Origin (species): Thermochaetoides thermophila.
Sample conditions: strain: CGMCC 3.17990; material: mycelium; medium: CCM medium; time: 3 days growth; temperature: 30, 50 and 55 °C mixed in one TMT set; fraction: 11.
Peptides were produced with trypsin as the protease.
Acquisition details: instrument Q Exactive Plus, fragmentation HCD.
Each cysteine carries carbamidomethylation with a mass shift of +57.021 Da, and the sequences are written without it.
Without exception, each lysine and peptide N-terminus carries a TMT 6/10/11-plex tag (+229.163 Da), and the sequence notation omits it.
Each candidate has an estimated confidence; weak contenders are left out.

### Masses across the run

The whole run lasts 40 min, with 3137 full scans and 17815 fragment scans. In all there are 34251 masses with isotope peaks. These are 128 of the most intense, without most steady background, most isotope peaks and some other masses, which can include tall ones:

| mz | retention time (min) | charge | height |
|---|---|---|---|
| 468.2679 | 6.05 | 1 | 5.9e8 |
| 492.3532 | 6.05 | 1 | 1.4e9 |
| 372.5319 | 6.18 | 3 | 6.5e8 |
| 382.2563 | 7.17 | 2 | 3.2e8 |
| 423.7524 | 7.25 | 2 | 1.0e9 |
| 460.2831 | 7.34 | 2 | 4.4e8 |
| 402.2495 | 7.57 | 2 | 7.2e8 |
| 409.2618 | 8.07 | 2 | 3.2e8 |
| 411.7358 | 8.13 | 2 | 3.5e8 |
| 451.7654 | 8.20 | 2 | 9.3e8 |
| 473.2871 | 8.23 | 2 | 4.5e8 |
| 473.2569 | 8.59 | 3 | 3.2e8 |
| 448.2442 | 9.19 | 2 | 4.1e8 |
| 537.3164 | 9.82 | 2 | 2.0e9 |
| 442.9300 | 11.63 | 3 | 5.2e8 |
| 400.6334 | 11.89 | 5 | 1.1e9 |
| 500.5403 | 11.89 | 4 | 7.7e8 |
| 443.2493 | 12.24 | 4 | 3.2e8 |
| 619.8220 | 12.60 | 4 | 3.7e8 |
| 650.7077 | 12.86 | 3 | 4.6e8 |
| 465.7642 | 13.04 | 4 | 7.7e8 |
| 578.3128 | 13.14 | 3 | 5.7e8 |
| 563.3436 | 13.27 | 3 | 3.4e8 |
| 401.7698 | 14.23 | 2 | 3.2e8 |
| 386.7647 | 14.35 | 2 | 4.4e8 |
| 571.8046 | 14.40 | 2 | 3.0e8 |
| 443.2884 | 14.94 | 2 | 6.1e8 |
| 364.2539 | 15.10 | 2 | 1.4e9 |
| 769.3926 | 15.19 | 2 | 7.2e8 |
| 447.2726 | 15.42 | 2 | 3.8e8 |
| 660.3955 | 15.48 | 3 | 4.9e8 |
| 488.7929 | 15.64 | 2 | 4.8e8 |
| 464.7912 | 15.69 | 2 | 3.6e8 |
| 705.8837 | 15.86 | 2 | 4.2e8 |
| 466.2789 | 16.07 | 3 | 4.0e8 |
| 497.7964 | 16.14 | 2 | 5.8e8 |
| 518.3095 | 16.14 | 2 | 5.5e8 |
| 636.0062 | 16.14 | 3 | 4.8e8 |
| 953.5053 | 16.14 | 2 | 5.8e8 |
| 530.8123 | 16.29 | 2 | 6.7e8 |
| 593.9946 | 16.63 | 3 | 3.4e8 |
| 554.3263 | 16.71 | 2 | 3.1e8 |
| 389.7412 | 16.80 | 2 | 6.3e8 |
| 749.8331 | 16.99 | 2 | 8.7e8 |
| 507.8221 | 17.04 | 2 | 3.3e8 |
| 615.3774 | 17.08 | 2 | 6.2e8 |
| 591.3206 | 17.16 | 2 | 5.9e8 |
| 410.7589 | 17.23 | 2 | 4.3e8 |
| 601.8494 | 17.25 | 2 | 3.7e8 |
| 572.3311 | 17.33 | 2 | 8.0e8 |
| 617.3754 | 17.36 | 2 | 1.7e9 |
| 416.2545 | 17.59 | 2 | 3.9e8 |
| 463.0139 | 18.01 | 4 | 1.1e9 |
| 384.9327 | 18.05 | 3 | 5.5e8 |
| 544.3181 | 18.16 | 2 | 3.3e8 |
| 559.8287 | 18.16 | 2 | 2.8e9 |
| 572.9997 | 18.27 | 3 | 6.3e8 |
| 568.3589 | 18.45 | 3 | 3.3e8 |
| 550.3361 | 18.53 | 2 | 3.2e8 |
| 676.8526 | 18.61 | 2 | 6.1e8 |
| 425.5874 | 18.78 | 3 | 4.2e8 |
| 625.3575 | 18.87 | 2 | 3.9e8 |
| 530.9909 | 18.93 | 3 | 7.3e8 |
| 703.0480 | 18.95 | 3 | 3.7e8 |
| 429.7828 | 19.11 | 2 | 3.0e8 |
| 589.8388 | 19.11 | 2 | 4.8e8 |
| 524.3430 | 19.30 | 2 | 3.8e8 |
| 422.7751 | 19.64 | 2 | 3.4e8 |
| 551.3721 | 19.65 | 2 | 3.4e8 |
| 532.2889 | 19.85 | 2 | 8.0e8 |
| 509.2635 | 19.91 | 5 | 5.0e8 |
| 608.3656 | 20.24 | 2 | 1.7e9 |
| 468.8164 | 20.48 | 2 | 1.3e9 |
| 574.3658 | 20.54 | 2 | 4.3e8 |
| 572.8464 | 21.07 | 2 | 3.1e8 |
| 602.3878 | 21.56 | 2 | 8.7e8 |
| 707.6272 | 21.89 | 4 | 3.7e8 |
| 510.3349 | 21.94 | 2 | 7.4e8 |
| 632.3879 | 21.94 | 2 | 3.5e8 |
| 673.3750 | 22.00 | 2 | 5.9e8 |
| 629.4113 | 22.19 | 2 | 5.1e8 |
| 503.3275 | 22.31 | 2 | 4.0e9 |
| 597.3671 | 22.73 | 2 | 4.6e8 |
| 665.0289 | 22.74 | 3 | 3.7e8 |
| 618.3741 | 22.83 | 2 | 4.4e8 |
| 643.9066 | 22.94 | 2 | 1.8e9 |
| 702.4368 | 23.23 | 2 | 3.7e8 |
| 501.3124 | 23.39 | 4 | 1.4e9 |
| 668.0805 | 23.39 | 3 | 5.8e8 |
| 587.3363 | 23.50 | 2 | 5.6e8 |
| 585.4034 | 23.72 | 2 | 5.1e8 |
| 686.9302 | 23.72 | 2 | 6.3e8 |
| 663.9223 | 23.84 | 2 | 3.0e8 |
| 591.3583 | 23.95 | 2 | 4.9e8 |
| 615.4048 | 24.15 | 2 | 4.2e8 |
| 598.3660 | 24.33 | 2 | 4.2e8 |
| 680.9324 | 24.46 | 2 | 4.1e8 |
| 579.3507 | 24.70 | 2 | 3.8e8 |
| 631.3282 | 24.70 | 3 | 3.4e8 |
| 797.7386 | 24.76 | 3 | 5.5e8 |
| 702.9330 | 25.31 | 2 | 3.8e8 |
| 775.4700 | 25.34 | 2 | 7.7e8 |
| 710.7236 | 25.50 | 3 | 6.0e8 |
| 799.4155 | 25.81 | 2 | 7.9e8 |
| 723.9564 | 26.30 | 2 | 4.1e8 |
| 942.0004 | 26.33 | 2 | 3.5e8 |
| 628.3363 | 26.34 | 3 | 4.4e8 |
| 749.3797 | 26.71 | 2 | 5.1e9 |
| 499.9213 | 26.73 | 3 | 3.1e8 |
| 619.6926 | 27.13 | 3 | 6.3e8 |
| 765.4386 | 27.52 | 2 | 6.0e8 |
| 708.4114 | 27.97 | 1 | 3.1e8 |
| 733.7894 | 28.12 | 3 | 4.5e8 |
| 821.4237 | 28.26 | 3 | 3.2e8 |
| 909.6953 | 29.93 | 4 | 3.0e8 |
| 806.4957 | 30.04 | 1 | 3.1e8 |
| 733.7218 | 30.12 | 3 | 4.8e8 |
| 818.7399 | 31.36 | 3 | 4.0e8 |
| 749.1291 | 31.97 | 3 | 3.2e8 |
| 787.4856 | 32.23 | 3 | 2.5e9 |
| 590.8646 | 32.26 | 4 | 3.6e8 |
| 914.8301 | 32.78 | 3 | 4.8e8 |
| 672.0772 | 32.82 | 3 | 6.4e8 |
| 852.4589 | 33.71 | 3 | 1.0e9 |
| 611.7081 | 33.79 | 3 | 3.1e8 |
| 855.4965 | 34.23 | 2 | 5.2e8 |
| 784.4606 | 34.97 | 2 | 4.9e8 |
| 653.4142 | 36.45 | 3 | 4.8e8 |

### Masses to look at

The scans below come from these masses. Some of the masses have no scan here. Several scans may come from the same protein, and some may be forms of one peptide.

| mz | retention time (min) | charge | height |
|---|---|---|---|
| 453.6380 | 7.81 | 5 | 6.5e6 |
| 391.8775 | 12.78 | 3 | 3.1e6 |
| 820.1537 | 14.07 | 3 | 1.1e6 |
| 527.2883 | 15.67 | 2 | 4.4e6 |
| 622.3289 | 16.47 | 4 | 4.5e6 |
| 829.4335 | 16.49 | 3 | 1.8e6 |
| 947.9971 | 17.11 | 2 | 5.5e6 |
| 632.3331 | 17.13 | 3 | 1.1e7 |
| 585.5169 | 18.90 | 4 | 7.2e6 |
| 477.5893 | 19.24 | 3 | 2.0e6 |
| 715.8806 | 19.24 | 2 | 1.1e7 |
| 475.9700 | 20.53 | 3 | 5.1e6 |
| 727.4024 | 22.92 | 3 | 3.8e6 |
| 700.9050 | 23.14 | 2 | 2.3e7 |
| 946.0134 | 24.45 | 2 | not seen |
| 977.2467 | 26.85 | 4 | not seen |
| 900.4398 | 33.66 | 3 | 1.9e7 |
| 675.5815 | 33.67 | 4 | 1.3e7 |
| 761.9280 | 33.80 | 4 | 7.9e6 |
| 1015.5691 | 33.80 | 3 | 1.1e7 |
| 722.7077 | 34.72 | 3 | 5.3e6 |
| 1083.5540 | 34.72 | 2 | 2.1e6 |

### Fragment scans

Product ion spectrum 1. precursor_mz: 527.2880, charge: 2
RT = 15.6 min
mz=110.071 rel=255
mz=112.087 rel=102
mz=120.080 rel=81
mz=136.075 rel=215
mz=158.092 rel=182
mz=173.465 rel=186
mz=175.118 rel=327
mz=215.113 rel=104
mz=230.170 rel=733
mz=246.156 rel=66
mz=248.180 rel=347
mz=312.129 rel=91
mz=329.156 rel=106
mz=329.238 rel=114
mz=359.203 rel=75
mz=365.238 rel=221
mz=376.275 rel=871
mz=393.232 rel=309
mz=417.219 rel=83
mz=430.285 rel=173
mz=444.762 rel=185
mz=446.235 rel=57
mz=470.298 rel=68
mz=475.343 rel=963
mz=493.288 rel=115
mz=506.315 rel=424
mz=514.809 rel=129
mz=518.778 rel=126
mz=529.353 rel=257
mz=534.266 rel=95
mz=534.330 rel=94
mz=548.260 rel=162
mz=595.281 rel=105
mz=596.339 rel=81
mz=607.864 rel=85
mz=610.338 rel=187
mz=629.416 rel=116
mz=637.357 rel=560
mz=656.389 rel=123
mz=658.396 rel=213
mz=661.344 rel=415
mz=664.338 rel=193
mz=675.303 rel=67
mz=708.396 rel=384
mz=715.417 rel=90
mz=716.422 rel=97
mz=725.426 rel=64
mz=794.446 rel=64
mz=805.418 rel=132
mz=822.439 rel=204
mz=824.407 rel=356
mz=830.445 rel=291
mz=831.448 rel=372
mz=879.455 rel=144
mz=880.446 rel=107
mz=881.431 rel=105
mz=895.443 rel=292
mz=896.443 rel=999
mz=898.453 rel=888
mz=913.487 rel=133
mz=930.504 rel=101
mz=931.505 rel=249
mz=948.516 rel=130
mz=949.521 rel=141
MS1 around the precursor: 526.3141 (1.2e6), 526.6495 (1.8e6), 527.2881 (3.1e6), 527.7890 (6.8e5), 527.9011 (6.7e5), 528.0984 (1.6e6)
Putative IDs:
- YLMANGR 0.99
Peaks accounted for: 112.087 [Imm-R-17]; 136.075 [Imm-Y]; 158.092 [y(1)-17]; 175.118 [y(1)]; 215.113 [y(2)-17]; 230.170 [whole tag]; 329.156 [y(3)-17]; 365.238 [a(1)]; 393.232 [b(1)]; 417.219 [y(4)]; 506.315 [b(2)]; 518.778 [precursor-17^2]; 548.260 [y(5)]; 637.357 [b(3)]; 661.344 [y(6)]; 708.396 [b(4)]; 794.446 [a(5)]; 822.439 [b(5)]; 879.455 [b(6)]

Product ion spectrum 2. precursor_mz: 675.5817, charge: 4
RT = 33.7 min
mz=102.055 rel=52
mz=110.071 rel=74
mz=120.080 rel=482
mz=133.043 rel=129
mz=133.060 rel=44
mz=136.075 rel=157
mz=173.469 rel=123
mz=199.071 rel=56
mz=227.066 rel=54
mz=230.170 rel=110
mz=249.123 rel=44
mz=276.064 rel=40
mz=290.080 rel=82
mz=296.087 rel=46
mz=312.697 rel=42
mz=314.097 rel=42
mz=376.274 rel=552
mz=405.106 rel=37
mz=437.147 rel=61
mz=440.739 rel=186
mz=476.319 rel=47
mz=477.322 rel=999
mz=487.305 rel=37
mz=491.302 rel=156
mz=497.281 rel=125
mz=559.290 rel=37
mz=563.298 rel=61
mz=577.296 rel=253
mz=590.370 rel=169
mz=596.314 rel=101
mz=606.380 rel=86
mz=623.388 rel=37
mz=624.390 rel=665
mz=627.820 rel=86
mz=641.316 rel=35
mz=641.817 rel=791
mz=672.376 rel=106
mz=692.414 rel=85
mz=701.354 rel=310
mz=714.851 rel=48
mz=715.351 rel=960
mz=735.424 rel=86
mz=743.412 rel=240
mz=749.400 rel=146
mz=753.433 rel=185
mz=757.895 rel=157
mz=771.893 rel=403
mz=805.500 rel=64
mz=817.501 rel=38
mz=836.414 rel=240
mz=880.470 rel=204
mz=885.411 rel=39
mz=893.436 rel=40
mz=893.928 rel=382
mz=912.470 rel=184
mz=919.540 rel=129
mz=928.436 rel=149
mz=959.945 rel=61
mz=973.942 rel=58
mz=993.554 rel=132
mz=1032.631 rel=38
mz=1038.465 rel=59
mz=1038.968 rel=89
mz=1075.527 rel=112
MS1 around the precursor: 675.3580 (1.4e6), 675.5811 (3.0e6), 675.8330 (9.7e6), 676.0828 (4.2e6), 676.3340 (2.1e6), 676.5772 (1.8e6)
Putative IDs:
- EEALAHLCEFIEDCEFTK 0.99
Peaks accounted for: 102.055 [Imm-E]; 110.071 [Imm-H]; 120.080 [Imm-F]; 133.043 [Imm-C(cam)]; 230.170 [whole tag]; 249.123 [int. FT]; 276.064 [int. DC]; 290.080 [int. CE]; 312.697 [y(3)^2]; 376.274 [y(1)]; 405.106 [int. EDC]; 437.147 [int. CEF]; 440.739 [b(6)^2]; 477.322 [y(2)]; 497.281 [b(7)^2]; 559.290 [b(3)]; 577.296 [b(8)^2]; 606.380 [y(3)-18]; 624.390 [y(3)]; 641.817 [b(9)^2]; 672.376 [b(4)]; 715.351 [b(10)^2]; 735.424 [y(4)-18]; 743.412 [b(5)]; 753.433 [y(4)]; 771.893 [b(11)^2]; 836.414 [b(12)^2]; 880.470 [b(6)]; 893.928 [b(13)^2]; 973.942 [b(14)^2]; 993.554 [b(7)]; 1038.465 [b(15)^2]; 1038.968 [b(15)^2 isotope]
Probably mixed in: YNLEYYMNLVDK, charge 3, m/z 675.02; its peaks: 491.302 [y(2)]; 590.370 [y(3)]; 749.400 [b(4)]; 817.501 [y(5)]; 912.470 [b(5)]; 1075.527 [b(6)]

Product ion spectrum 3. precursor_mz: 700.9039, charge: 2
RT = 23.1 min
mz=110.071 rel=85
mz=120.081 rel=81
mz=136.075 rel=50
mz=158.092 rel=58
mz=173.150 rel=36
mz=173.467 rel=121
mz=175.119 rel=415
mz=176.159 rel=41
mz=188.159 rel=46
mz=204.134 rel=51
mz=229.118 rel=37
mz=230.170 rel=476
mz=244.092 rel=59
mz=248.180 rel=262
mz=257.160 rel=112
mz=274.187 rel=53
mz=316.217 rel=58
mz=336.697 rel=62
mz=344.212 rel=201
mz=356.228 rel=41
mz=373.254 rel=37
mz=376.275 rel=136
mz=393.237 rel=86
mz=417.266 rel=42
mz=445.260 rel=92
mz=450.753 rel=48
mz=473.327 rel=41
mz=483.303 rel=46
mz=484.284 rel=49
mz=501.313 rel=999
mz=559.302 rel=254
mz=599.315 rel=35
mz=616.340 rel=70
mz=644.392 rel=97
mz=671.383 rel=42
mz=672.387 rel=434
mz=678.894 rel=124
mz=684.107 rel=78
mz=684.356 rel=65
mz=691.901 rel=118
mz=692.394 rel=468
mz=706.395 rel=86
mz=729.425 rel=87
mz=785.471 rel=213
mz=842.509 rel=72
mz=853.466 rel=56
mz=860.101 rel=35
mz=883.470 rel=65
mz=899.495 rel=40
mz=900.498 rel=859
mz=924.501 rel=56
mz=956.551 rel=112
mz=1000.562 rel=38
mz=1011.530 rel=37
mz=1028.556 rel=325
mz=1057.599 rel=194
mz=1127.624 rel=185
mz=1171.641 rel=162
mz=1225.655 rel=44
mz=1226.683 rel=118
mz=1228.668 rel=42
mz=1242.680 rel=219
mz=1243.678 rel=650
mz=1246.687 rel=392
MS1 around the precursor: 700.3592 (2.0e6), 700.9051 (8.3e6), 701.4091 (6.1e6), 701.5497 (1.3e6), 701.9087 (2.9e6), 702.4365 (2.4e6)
Putative IDs:
- NTNILDQVVR 0.99
Peaks accounted for: 158.092 [y(1)-17]; 175.119 [y(1)]; 229.118 [int. LD]; 230.170 [whole tag]; 244.092 [int. DQ]; 257.160 [y(2)-17]; 274.187 [y(2)]; 316.217 [a(1)]; 344.212 [b(1)]; 356.228 [y(3)-17]; 373.254 [y(3)]; 417.266 [a(2)]; 445.260 [b(2)]; 483.303 [y(4)-18]; 484.284 [y(4)-17]; 501.313 [y(4)]; 559.302 [b(3)]; 599.315 [y(5)-17]; 616.340 [y(5)]; 644.392 [a(4)]; 672.387 [b(4)]; 691.901 [precursor-18^2]; 692.394 [precursor-17^2]; 729.425 [y(6)]; 785.471 [b(5)]; 842.509 [y(7)]; 883.470 [b(6)-17]; 900.498 [b(6)]; 956.551 [y(8)]; 1000.562 [a(7)]; 1011.530 [b(7)-17]; 1028.556 [b(7)]; 1057.599 [y(9)]; 1127.624 [b(8)]; 1226.683 [b(9)]

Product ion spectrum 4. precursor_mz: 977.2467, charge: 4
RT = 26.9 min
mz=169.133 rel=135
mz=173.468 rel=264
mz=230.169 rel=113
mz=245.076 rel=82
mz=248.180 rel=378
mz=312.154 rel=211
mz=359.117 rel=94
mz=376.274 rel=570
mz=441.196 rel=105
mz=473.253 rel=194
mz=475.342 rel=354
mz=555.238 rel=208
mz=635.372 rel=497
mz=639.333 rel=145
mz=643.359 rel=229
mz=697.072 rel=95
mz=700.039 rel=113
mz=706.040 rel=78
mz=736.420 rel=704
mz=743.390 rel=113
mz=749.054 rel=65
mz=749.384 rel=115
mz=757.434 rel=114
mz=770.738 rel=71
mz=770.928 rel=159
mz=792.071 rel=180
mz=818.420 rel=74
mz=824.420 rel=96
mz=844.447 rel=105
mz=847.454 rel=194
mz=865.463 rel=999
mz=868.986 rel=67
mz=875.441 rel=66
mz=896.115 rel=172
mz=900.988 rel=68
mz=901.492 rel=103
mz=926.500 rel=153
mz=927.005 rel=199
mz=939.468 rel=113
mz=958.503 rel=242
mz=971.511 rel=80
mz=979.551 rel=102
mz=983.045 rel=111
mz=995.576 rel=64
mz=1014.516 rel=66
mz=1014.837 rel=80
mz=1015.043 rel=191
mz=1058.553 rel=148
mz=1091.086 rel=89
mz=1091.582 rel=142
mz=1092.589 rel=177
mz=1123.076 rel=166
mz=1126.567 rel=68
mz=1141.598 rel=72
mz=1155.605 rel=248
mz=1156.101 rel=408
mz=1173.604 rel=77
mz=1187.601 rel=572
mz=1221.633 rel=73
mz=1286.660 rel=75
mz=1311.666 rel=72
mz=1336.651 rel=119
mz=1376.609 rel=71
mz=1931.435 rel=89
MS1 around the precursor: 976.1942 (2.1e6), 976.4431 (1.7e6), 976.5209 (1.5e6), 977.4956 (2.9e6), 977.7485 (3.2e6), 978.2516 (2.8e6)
Putative IDs: unknown

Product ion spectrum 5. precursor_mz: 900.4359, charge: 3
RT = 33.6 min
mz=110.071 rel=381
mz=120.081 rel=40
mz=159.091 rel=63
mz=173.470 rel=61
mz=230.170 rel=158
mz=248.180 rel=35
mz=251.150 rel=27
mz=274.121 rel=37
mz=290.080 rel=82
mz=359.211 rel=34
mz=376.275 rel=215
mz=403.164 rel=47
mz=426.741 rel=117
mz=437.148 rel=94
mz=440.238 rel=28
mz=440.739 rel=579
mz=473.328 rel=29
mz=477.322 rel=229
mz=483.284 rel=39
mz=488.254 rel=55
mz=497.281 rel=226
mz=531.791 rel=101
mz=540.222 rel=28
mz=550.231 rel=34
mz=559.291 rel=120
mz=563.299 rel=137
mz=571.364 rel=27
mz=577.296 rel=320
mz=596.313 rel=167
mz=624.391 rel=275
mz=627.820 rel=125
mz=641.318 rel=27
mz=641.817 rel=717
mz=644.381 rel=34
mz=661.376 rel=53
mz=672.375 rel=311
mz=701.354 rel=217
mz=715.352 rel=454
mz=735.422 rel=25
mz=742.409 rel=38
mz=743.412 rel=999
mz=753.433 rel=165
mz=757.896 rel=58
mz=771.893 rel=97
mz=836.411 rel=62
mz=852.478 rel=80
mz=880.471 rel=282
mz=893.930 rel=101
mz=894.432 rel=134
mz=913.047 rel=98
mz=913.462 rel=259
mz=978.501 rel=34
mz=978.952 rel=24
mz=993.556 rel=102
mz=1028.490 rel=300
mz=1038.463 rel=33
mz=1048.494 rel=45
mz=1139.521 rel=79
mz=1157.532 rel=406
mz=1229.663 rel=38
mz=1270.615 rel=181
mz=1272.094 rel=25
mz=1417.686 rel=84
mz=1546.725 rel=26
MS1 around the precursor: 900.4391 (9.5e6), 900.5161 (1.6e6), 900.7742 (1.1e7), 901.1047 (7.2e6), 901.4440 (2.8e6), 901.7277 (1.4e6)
The same neutral mass as scan 2, at another charge and at about the same time. Recurring here: that scan's b(11)^2, b(12)^2, b(13)^2, b(15)^2, y(1), y(2), y(3) and y(4).
Putative IDs:
- EEALAHLCEFIEDCEFTK 0.99
Peaks accounted for: 110.071 [Imm-H]; 120.081 [Imm-F]; 230.170 [whole tag]; 251.150 [int. HL]; 274.121 [int. LC]; 290.080 [int. CE]; 359.211 [b(1)]; 376.275 [y(1)]; 403.164 [int. LCE]; 437.148 [int. CEF]; 440.739 [b(6)^2]; 477.322 [y(2)]; 488.254 [b(2)]; 497.281 [b(7)^2]; 540.222 [int. HLCE]; 550.231 [int. LCEF]; 559.291 [b(3)]; 577.296 [b(8)^2]; 624.391 [y(3)]; 641.817 [b(9)^2]; 644.381 [a(4)]; 672.375 [b(4)]; 715.352 [b(10)^2]; 735.422 [y(4)-18]; 743.412 [b(5)]; 753.433 [y(4)]; 771.893 [b(11)^2]; 836.411 [b(12)^2]; 852.478 [a(6)]; 880.471 [b(6)]; 893.930 [b(13)^2]; 894.432 [precursor-18^3]; 913.462 [y(5)]; 978.952 [y(13)^2]; 993.556 [b(7)]; 1028.490 [y(6)]; 1038.463 [b(15)^2]; 1139.521 [y(7)-18]; 1157.532 [y(7)]; 1270.615 [y(8)]; 1417.686 [y(9)]; 1546.725 [y(10)]

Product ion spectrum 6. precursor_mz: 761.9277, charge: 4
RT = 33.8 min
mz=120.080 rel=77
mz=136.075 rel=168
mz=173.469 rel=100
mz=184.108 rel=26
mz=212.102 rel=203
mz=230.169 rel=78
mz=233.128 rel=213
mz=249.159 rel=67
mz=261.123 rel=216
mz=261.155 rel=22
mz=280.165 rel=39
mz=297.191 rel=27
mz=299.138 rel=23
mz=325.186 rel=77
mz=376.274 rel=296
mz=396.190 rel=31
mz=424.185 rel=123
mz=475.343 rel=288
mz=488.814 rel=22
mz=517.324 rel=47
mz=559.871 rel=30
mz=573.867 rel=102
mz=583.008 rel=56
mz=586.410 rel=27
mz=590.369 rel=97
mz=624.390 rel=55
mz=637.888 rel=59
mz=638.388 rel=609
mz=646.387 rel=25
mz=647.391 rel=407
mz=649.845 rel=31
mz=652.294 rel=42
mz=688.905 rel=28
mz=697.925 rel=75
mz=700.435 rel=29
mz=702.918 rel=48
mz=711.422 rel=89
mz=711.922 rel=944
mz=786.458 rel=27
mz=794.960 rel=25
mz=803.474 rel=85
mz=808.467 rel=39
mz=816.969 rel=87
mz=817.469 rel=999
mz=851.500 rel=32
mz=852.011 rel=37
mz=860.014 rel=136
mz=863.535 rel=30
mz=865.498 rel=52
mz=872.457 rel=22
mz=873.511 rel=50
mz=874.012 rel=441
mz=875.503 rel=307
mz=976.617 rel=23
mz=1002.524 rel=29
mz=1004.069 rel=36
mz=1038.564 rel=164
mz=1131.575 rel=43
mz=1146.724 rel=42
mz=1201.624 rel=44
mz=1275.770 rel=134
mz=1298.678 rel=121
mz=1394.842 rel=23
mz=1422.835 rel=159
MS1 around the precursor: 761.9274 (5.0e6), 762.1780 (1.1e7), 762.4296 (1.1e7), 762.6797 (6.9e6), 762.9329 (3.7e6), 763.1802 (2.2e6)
Putative IDs:
- KFELGLEFPNLPYYIDGDVK 0.99
Peaks accounted for: 120.080 [Imm-F]; 136.075 [Imm-Y]; 184.108 [int. PN-28]; 212.102 [int. PN]; 230.169 [whole tag]; 233.128 [int. PY-28]; 261.123 [int. PY]; 325.186 [int. PNL]; 376.274 [y(1)]; 424.185 [int. PYY]; 475.343 [y(2)]; 488.814 [b(4)^2]; 517.324 [b(5)^2]; 573.867 [b(6)^2]; 590.369 [y(3)]; 638.388 [b(7)^2]; 647.391 [y(4)]; 649.845 [y(9)^2]; 652.294 [int. PYYID]; 702.918 [b(8)-18^2]; 711.922 [b(8)^2]; 808.467 [b(10)-18^2]; 817.469 [b(10)^2]; 863.535 [b(3)]; 865.498 [b(11)-17^2]; 874.012 [b(11)^2]; 875.503 [y(6)]; 976.617 [b(4)]; 1004.069 [b(13)^2]; 1038.564 [y(7)]; 1146.724 [b(6)]; 1201.624 [y(8)]; 1275.770 [b(7)]; 1298.678 [y(9)]; 1394.842 [a(8)]; 1422.835 [b(8)]

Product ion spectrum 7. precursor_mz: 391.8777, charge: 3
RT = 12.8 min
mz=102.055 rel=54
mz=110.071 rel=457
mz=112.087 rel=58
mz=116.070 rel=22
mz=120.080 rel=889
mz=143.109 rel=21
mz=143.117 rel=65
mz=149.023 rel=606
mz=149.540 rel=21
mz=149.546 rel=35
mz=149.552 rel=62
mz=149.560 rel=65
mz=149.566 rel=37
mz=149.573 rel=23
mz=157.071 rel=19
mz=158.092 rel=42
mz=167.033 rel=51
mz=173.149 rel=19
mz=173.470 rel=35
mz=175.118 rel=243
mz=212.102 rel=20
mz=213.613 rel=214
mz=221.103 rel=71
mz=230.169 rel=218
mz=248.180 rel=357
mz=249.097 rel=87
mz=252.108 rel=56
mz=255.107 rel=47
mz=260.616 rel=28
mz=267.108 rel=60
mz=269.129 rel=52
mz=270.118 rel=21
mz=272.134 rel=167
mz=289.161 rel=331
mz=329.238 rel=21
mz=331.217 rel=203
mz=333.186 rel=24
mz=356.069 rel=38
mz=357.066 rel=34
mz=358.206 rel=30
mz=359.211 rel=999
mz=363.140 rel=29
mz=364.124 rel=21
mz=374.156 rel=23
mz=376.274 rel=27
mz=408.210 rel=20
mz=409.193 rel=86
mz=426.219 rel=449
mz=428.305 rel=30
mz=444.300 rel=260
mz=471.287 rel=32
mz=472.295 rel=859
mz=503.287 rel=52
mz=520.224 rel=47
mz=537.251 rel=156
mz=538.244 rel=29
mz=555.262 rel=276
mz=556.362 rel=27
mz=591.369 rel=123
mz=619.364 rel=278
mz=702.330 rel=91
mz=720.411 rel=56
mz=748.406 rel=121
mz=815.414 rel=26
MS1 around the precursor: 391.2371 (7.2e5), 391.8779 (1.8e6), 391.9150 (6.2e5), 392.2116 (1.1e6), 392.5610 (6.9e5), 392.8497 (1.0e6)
Putative IDs:
- ELFEHNR 0.99
Peaks accounted for: 102.055 [Imm-E]; 110.071 [Imm-H]; 112.087 [Imm-R-17]; 120.080 [Imm-F]; 158.092 [y(1)-17]; 175.118 [y(1)]; 213.613 [y(3)^2]; 230.169 [whole tag]; 249.097 [int. EH-18]; 252.108 [int. HN]; 267.108 [int. EH]; 269.129 [y(4)-18^2]; 272.134 [y(2)-17]; 289.161 [y(2)]; 331.217 [a(1)]; 359.211 [b(1)]; 408.210 [y(6)^2]; 409.193 [y(3)-17]; 426.219 [y(3)]; 444.300 [a(2)]; 472.295 [b(2)]; 537.251 [y(4)-18]; 555.262 [y(4)]; 591.369 [a(3)]; 619.364 [b(3)]; 702.330 [y(5)]; 720.411 [a(4)]; 748.406 [b(4)]; 815.414 [y(6)]

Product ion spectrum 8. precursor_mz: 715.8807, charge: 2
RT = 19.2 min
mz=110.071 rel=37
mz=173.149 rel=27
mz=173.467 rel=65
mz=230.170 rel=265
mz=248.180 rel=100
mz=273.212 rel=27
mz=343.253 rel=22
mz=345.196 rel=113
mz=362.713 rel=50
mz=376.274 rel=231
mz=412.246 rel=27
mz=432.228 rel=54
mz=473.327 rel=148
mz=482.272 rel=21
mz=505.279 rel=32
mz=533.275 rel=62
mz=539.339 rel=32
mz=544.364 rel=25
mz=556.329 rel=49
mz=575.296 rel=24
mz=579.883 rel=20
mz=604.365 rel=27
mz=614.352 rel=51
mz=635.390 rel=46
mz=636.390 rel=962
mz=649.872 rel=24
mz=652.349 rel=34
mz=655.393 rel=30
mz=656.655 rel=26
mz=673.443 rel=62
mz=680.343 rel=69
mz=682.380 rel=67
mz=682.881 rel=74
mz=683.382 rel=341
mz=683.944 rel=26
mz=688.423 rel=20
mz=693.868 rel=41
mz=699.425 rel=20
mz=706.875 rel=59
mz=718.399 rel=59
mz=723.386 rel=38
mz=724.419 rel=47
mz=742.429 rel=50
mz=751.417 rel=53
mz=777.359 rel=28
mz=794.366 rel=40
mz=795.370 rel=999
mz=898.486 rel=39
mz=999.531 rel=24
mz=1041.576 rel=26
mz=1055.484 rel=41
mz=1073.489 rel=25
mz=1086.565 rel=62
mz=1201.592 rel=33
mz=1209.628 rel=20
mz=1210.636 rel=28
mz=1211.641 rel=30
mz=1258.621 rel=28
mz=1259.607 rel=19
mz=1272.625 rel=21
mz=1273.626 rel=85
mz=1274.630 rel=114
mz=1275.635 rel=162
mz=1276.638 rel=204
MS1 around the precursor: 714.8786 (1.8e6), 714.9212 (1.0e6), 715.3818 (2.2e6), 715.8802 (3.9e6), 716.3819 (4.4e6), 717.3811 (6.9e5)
Putative IDs:
- DSTFDPYK 0.99
Peaks accounted for: 230.170 [whole tag]; 345.196 [b(1)]; 376.274 [y(1)]; 432.228 [b(2)]; 505.279 [a(3)]; 533.275 [b(3)]; 539.339 [y(2)]; 636.390 [y(3)]; 652.349 [a(4)]; 680.343 [b(4)]; 706.875 [precursor-18^2]; 751.417 [y(4)]; 777.359 [b(5)-18]; 795.370 [b(5)]; 898.486 [y(5)]; 999.531 [y(6)]; 1055.484 [b(7)]; 1086.565 [y(7)]

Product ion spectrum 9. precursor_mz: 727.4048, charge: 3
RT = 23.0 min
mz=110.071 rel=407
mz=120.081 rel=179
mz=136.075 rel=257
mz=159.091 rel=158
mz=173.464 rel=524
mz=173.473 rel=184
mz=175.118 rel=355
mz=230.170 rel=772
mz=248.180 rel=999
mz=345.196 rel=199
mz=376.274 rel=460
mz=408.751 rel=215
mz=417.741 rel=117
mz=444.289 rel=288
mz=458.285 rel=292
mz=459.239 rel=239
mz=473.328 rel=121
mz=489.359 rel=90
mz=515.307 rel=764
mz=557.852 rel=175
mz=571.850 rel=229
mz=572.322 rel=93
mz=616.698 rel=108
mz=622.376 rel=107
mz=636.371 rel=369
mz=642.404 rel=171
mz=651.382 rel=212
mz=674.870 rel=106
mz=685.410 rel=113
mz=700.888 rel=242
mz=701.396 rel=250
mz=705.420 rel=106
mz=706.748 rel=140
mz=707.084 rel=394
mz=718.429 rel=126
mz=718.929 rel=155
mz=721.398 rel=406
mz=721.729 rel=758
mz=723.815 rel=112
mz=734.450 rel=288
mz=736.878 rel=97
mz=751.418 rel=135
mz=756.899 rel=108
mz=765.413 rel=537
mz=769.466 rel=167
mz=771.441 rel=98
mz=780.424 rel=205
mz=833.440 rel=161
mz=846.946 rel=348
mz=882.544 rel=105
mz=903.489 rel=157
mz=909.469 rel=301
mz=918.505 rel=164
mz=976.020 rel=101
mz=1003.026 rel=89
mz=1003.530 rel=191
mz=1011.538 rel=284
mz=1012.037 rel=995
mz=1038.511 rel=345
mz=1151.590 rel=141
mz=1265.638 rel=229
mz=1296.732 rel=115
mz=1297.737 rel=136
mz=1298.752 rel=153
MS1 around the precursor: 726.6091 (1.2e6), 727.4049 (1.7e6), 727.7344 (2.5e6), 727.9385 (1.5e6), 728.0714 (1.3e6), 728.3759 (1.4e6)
Putative IDs:
- DKNVNIEEEYILSR 0.99
Peaks accounted for: 136.075 [Imm-Y]; 175.118 [y(1)]; 230.170 [whole tag]; 345.196 [b(1)]; 408.751 [b(3)^2]; 458.285 [b(4)^2]; 515.307 [b(5)^2]; 571.850 [b(6)^2]; 636.371 [b(7)^2]; 651.382 [y(5)]; 700.888 [b(8)^2]; 701.396 [b(8)^2 isotope]; 721.398 [precursor-18^3]; 721.729 [precursor-17^3]; 756.899 [b(9)-17^2]; 765.413 [b(9)^2]; 780.424 [y(6)]; 846.946 [b(10)^2]; 903.489 [b(11)^2]; 909.469 [y(7)]; 918.505 [y(13)^2]; 1038.511 [y(8)]; 1151.590 [y(9)]; 1265.638 [y(10)]

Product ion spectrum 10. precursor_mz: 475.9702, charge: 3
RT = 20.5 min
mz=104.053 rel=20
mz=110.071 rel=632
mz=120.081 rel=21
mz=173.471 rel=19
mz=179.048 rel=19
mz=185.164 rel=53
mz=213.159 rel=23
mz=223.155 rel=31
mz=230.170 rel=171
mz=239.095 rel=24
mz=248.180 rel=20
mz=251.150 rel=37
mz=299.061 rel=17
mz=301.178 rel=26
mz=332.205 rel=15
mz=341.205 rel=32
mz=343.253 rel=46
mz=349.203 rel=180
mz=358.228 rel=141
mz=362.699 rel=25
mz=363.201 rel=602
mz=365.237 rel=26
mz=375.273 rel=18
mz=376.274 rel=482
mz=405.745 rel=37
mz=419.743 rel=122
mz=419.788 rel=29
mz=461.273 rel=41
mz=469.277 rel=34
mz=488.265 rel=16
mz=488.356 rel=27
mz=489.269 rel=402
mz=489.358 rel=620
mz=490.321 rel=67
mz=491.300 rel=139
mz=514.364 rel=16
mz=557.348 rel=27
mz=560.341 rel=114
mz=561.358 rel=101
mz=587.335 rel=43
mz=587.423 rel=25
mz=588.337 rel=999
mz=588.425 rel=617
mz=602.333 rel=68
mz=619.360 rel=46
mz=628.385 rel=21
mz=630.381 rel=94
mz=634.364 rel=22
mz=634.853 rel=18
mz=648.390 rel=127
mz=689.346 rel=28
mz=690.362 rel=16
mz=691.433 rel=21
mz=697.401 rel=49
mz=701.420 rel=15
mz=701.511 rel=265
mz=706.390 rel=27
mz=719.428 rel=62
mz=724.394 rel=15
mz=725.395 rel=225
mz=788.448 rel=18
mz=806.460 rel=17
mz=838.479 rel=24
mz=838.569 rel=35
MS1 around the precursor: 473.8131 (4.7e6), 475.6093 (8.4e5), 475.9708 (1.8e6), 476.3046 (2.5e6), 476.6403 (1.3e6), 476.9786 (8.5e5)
Putative IDs:
- QMVHLVIK 0.99
Peaks accounted for: 104.053 [Imm-M]; 110.071 [Imm-H]; 185.164 [int. LV-28]; 213.159 [int. LV]; 223.155 [int. HL-28]; 230.170 [whole tag]; 251.150 [int. HL]; 358.228 [b(1)]; 363.201 [b(4)^2]; 376.274 [y(1)]; 419.743 [b(5)^2]; 419.788 [y(5)^2]; 461.273 [a(2)]; 469.277 [b(6)^2]; 489.269 [b(2)]; 489.358 [y(2)]; 560.341 [a(3)]; 588.337 [b(3)]; 588.425 [y(3)]; 697.401 [a(4)]; 701.511 [y(4)]; 725.395 [b(4)]; 838.479 [b(5)]; 838.569 [y(5)]

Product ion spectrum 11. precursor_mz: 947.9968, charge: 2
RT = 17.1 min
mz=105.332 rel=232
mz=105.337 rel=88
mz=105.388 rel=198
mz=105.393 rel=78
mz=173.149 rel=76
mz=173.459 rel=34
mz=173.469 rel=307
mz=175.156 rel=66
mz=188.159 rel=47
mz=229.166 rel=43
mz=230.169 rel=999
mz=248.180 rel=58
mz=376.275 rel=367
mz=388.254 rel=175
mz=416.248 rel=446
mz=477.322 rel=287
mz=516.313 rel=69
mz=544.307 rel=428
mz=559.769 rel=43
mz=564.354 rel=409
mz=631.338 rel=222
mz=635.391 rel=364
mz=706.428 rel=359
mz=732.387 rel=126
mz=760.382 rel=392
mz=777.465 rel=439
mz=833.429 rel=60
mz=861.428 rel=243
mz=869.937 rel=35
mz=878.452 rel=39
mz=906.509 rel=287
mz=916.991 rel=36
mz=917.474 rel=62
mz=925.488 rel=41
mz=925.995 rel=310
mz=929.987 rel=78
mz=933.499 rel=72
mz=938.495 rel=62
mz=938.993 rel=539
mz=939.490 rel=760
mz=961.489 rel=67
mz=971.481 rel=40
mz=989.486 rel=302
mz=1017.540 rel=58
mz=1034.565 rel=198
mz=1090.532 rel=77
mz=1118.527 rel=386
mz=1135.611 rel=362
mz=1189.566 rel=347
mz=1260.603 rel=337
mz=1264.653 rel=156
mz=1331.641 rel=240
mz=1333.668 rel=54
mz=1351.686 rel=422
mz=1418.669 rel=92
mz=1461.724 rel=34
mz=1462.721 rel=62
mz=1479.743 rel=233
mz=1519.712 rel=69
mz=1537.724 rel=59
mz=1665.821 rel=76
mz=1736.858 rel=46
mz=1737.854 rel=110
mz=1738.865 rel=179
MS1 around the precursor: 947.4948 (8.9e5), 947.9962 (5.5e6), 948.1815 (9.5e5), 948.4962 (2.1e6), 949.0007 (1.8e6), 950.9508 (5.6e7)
Putative IDs:
- WQSETQEAAASTK 0.99
Peaks accounted for: 230.169 [whole tag]; 376.275 [y(1)]; 388.254 [a(1)]; 416.248 [b(1)]; 477.322 [y(2)]; 516.313 [a(2)]; 544.307 [b(2)]; 564.354 [y(3)]; 631.338 [b(3)]; 635.391 [y(4)]; 706.428 [y(5)]; 732.387 [a(4)]; 760.382 [b(4)]; 777.465 [y(6)]; 833.429 [a(5)]; 861.428 [b(5)]; 906.509 [y(7)]; 938.993 [precursor-18^2]; 939.490 [precursor-17^2]; 961.489 [a(6)]; 971.481 [b(6)-18]; 989.486 [b(6)]; 1017.540 [y(8)-17]; 1034.565 [y(8)]; 1090.532 [a(7)]; 1118.527 [b(7)]; 1135.611 [y(9)]; 1189.566 [b(8)]; 1260.603 [b(9)]; 1264.653 [y(10)]; 1331.641 [b(10)]; 1333.668 [y(11)-18]; 1351.686 [y(11)]; 1418.669 [b(11)]; 1461.724 [y(12)-18]; 1462.721 [y(12)-17]; 1479.743 [y(12)]; 1519.712 [b(12)]

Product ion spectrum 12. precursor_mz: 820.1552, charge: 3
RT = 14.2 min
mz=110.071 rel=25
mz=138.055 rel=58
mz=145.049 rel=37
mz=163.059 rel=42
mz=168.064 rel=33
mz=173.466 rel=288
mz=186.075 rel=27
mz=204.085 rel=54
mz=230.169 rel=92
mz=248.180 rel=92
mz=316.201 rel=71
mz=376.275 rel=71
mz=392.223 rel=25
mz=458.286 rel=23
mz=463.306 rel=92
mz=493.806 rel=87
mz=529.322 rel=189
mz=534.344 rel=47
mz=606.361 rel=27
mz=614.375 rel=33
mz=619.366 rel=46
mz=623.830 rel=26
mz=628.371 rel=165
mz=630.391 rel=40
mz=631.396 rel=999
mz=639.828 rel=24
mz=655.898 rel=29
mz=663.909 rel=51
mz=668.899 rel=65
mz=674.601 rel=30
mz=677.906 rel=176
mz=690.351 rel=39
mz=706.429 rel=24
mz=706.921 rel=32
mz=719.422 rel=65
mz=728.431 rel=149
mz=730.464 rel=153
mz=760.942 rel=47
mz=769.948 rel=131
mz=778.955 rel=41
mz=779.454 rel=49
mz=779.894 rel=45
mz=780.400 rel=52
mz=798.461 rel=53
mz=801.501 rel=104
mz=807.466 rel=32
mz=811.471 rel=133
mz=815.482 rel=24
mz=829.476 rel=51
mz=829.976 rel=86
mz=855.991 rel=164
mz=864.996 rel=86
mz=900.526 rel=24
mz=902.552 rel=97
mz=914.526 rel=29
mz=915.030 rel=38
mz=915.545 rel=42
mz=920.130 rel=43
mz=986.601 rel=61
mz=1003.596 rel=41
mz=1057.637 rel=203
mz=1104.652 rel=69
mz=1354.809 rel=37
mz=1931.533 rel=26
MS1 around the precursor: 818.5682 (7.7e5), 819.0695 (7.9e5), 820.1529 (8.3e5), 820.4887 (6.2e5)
Putative IDs:
- EKQAAAPTVTTTAVPASK 0.99
Peaks accounted for: 230.169 [whole tag]; 316.201 [y(4)^2]; 376.275 [y(1)]; 458.286 [b(4)^2]; 463.306 [y(2)]; 493.806 [b(5)^2]; 529.322 [b(6)^2]; 534.344 [y(3)]; 614.375 [y(4)-17]; 619.366 [b(8)-18^2]; 628.371 [b(8)^2]; 631.396 [y(4)]; 668.899 [b(9)-18^2]; 677.906 [b(9)^2]; 719.422 [b(10)-18^2]; 728.431 [b(10)^2]; 730.464 [y(5)]; 769.948 [b(11)-18^2]; 778.955 [b(11)^2]; 779.454 [b(11)^2 isotope]; 801.501 [y(6)]; 829.476 [b(12)^2]; 829.976 [b(12)^2 isotope]; 855.991 [b(13)-18^2]; 864.996 [b(13)^2]; 902.552 [y(7)]; 914.526 [b(14)^2]; 915.030 [b(14)^2 isotope]; 986.601 [b(5)]; 1003.596 [y(8)]; 1057.637 [b(6)]; 1104.652 [y(9)]; 1354.809 [b(9)]

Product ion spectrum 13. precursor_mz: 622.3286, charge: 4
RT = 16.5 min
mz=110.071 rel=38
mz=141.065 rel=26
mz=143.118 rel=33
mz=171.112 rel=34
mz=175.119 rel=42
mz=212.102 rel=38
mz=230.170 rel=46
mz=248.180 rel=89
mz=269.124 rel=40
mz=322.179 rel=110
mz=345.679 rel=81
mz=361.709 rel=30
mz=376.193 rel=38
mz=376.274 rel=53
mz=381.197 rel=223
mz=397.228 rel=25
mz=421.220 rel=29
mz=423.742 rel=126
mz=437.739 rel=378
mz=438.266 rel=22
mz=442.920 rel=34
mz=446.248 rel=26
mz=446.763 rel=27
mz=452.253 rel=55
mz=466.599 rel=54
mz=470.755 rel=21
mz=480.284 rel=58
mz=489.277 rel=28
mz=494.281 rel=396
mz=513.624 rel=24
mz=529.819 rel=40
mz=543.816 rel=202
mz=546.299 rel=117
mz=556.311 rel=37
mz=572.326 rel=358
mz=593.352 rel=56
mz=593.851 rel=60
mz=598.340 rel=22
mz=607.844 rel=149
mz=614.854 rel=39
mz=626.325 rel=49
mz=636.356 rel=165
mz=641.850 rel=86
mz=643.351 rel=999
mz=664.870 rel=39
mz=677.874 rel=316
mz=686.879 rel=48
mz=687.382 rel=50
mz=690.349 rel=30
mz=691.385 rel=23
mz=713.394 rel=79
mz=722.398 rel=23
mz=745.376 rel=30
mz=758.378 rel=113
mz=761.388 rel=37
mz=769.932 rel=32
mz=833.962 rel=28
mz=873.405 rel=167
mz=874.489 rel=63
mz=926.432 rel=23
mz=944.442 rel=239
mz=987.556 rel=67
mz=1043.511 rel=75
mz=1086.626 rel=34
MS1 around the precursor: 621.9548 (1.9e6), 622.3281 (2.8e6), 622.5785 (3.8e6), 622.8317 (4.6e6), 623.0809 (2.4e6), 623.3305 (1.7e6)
Putative IDs:
- AHHDAILVGAGTAVADDPGLNSR 0.99
Peaks accounted for: 110.071 [Imm-H]; 143.118 [int. AV-28]; 171.112 [int. AV]; 175.119 [y(1)]; 230.170 [whole tag]; 322.179 [y(6)^2]; 345.679 [b(4)^2]; 376.193 [y(3)]; 381.197 [b(5)^2]; 437.739 [b(6)^2]; 438.266 [b(2)]; 489.277 [y(4)]; 494.281 [b(7)^2]; 543.816 [b(8)^2]; 546.299 [y(5)]; 572.326 [b(9)^2]; 607.844 [b(10)^2]; 626.325 [y(6)-17]; 636.356 [b(11)^2]; 643.351 [y(6)]; 677.874 [b(12)-18^2]; 686.879 [b(12)^2]; 687.382 [b(12)^2 isotope]; 690.349 [b(4)]; 713.394 [b(13)-18^2]; 722.398 [b(13)^2]; 758.378 [y(7)]; 761.388 [b(5)]; 873.405 [y(8)]; 926.432 [y(9)-18]; 944.442 [y(9)]; 987.556 [b(7)]; 1043.511 [y(10)]; 1086.626 [b(8)]

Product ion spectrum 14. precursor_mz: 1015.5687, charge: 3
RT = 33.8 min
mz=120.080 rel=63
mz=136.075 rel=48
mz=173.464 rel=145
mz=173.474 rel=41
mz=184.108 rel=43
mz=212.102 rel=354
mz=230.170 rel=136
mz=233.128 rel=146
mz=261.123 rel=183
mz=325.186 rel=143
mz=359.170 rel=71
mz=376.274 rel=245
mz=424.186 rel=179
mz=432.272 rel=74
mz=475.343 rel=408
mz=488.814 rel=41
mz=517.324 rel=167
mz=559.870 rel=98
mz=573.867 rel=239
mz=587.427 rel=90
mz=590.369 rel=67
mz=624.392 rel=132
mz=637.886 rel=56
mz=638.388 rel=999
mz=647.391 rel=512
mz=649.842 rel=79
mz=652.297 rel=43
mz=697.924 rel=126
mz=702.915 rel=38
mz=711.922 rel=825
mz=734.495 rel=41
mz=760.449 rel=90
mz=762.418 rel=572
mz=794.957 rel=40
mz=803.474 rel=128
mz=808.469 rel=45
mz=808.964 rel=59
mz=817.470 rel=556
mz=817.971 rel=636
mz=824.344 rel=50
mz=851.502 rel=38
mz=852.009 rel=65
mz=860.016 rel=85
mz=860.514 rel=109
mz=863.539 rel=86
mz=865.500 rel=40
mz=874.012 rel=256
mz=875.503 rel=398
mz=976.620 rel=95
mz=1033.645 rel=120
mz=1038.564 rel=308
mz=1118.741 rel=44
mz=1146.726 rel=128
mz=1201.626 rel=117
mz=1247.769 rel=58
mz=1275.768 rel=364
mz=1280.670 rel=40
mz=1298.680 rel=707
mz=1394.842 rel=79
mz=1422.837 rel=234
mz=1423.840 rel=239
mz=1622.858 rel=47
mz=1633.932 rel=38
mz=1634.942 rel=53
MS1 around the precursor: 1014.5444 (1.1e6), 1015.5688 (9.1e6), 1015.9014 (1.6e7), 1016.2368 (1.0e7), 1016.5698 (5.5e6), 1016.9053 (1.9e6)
The same neutral mass as scan 6, at another charge and at about the same time. The peaks in common include that scan's y(2), y(3), y(4), y(6), y(7), y(8), y(9) and y(9)^2.
Putative IDs:
- KFELGLEFPNLPYYIDGDVK 0.99
Peaks accounted for: 120.080 [Imm-F]; 136.075 [Imm-Y]; 184.108 [int. PN-28]; 212.102 [int. PN]; 230.170 [whole tag]; 233.128 [int. PY-28]; 261.123 [int. PY]; 325.186 [int. PNL]; 359.170 [int. FPN]; 376.274 [y(1)]; 424.186 [int. PYY]; 432.272 [b(3)^2]; 475.343 [y(2)]; 488.814 [b(4)^2]; 517.324 [b(5)^2]; 573.867 [b(6)^2]; 587.427 [b(1)]; 590.369 [y(3)]; 638.388 [b(7)^2]; 647.391 [y(4)]; 649.842 [y(9)^2]; 652.297 [int. PYYID]; 702.915 [b(8)-18^2]; 711.922 [b(8)^2]; 734.495 [b(2)]; 760.449 [b(9)^2]; 762.418 [y(5)]; 808.469 [b(10)-18^2]; 808.964 [b(10)-18^2 isotope]; 817.470 [b(10)^2]; 817.971 [b(10)^2 isotope]; 863.539 [b(3)]; 865.500 [b(11)-17^2]; 874.012 [b(11)^2]; 875.503 [y(6)]; 976.620 [b(4)]; 1033.645 [b(5)]; 1038.564 [y(7)]; 1146.726 [b(6)]; 1201.626 [y(8)]; 1247.769 [a(7)]; 1275.768 [b(7)]; 1280.670 [y(9)-18]; 1298.680 [y(9)]; 1394.842 [a(8)]; 1422.837 [b(8)]; 1423.840 [b(8) isotope]; 1622.858 [y(12)]; 1633.932 [b(10)]; 1634.942 [b(10) isotope]

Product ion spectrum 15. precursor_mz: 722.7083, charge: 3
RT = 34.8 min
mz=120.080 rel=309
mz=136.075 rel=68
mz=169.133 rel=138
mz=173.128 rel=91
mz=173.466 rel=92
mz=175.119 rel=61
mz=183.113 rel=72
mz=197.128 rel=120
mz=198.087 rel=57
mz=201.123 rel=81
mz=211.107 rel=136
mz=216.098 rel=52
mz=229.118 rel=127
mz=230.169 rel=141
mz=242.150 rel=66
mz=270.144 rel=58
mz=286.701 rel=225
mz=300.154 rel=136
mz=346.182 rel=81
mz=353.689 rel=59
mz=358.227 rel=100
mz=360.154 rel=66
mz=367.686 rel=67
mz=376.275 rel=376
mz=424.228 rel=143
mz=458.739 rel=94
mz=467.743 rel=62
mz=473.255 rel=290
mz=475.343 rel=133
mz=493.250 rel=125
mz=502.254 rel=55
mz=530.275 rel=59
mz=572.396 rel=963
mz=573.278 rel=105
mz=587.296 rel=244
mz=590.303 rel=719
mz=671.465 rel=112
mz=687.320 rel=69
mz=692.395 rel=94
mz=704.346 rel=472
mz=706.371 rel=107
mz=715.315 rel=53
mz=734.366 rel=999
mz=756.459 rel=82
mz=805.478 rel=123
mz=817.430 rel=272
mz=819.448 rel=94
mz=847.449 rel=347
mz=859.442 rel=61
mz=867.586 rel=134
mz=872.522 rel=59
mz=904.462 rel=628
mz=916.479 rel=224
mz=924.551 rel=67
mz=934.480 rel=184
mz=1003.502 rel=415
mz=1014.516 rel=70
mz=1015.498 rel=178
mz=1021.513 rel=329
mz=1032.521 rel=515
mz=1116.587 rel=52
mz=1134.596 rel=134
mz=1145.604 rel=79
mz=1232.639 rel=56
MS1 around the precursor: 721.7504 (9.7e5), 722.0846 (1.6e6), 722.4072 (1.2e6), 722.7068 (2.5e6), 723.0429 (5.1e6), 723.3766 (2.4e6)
Putative IDs:
- QN[+0.9840]GGFLSSLQSLNPFGNR 0.98
Peaks accounted for: 120.080 [Imm-F]; 173.128 [int. LS-28]; 175.119 [y(1)]; 183.113 [int. LS-18]; 198.087 [int. QS-18]; 201.123 [int. LS]; 216.098 [int. QS]; 230.169 [whole tag]; 242.150 [int. LQ]; 346.182 [y(3)]; 358.227 [b(1)]; 473.255 [b(2)]; 493.250 [y(4)]; 530.275 [b(3)]; 573.278 [y(5)-17]; 587.296 [b(4)]; 590.303 [y(5)]; 687.320 [y(6)-17]; 704.346 [y(6)]; 706.371 [a(5)]; 734.366 [b(5)]; 817.430 [y(7)]; 847.449 [b(6)]; 904.462 [y(8)]; 916.479 [b(7)-18]; 934.480 [b(7)]; 1003.502 [b(8)-18]; 1014.516 [y(9)-18]; 1015.498 [y(9)-17]; 1021.513 [b(8)]; 1032.521 [y(9)]; 1116.587 [b(9)-18]; 1134.596 [b(9)]; 1145.604 [y(10)]; 1232.639 [y(11)]

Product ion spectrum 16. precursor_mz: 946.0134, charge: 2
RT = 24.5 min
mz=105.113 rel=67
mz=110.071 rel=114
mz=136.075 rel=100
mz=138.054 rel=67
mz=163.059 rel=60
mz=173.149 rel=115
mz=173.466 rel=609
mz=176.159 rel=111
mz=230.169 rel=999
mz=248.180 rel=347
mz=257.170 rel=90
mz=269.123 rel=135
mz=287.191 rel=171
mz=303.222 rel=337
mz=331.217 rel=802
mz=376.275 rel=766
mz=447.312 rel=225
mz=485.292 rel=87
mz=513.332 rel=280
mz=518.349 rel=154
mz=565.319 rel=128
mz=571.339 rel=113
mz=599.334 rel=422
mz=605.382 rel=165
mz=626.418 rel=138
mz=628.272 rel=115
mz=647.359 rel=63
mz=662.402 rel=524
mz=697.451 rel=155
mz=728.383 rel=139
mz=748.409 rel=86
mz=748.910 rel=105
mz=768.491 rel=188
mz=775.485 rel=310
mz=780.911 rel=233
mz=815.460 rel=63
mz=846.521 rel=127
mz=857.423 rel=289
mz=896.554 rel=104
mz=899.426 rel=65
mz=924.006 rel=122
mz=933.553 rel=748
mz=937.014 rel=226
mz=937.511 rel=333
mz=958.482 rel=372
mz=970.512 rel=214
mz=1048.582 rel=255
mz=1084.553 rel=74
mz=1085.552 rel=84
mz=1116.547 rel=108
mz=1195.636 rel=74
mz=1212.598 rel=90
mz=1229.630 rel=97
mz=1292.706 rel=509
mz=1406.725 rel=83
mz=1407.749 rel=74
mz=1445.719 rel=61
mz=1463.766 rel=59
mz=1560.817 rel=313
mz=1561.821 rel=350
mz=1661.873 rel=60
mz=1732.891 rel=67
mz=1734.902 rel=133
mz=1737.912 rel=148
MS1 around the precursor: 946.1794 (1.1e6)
Putative IDs:
- TPGNPFDSALGSAAK 0.99
Peaks accounted for: 230.169 [whole tag]; 269.123 [int. PGN]; 303.222 [a(1)]; 331.217 [b(1)]; 376.275 [y(1)]; 447.312 [y(2)]; 485.292 [b(3)]; 518.349 [y(3)]; 571.339 [a(4)]; 599.334 [b(4)]; 605.382 [y(4)]; 628.272 [int. PGNPFD]; 662.402 [y(5)]; 775.485 [y(6)]; 780.911 [y(14)^2]; 846.521 [y(7)]; 933.553 [y(8)]; 937.014 [precursor-18^2]; 937.511 [precursor-17^2]; 958.482 [b(7)]; 1048.582 [y(9)]; 1116.547 [b(9)]; 1212.598 [b(10)-17]; 1229.630 [b(10)]; 1292.706 [y(11)]; 1463.766 [y(13)]; 1560.817 [y(14)]; 1561.821 [y(14) isotope]

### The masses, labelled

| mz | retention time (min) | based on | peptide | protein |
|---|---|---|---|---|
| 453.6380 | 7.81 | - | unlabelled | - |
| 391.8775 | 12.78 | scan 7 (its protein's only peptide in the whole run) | ELFEHNR | Phosphoinositide phospholipase C (G0S514) (rests on one peptide) |
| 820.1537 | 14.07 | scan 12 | EKQAAAPTVTTTAVPASK | Lactose permease-like protein (G0SC27) |
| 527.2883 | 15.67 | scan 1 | YLMANGR | Lactose permease-like protein (G0SC27) |
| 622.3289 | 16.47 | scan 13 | AHHDAILVGAGTAVADDPGLNSR | 2,5-diamino-6-ribosylamino-4(3H)-pyrimidinone 5'-phosphate reductase (G0S5K8) |
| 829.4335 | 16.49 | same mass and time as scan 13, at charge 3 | AHHDAILVGAGTAVADDPGLNSR | 2,5-diamino-6-ribosylamino-4(3H)-pyrimidinone 5'-phosphate reductase (G0S5K8) |
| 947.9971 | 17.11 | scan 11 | WQSETQEAAASTK | Coatomer subunit gamma (G0S125) |
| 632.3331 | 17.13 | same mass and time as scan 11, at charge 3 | WQSETQEAAASTK | Coatomer subunit gamma (G0S125) |
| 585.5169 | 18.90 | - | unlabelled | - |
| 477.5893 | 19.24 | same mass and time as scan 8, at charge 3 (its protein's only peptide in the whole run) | DSTFDPYK | CDC50 (rests on one peptide) |
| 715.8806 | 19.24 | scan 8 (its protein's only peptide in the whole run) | DSTFDPYK | CDC50 (rests on one peptide) |
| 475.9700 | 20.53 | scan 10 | QMVHLVIK | Coatomer subunit gamma (G0S125) |
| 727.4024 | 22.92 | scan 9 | DKNVNIEEEYILSR | 2,5-diamino-6-ribosylamino-4(3H)-pyrimidinone 5'-phosphate reductase (G0S5K8) |
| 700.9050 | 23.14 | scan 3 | NTNILDQVVR | 2,5-diamino-6-ribosylamino-4(3H)-pyrimidinone 5'-phosphate reductase (G0S5K8) |
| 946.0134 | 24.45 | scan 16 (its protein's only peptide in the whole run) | TPGNPFDSALGSAAK | Translation initiation factor (G0SG98) (rests on one peptide) |
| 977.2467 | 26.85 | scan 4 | unlabelled | - |
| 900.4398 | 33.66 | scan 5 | EEALAHLCEFIEDCEFTK | Coatomer subunit gamma (G0S125) |
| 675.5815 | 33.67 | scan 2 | EEALAHLCEFIEDCEFTK | Coatomer subunit gamma (G0S125) |
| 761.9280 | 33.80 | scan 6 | KFELGLEFPNLPYYIDGDVK | Glutathione S-transferase class-mu 26 kDa isozyme (P08515) |
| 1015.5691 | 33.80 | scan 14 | KFELGLEFPNLPYYIDGDVK | Glutathione S-transferase class-mu 26 kDa isozyme (P08515) |
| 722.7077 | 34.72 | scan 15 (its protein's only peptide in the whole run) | QN[+0.9840]GGFLSSLQSLNPFGNR | Protein transport protein SFT2 (G0S0G4) (rests on one peptide) |
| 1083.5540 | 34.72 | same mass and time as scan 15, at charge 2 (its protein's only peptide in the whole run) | QN[+0.9840]GGFLSSLQSLNPFGNR | Protein transport protein SFT2 (G0S0G4) (rests on one peptide) |

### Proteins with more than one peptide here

- Scans 1 and 12: 2 peptides of Lactose permease-like protein (CTHT_0055680, G0SC27, Chaetomium thermophilum). These scans cover residues 13-30 and 253-259 of its 550 residues.
- Scans 2, 5, 10 and 11: 3 peptides of Coatomer subunit gamma (CTHT_0012100, G0S125, Chaetomium thermophilum). These scans cover residues 81-88, 173-185 and 450-467 of its 917 residues.
- Scans 3, 9 and 13: 3 peptides of 2,5-diamino-6-ribosylamino-4(3H)-pyrimidinone 5'-phosphate reductase (CTHT_0033310, G0S5K8, Chaetomium thermophilum). These scans cover residues 86-108, 790-799 and 881-894 of its 1122 residues.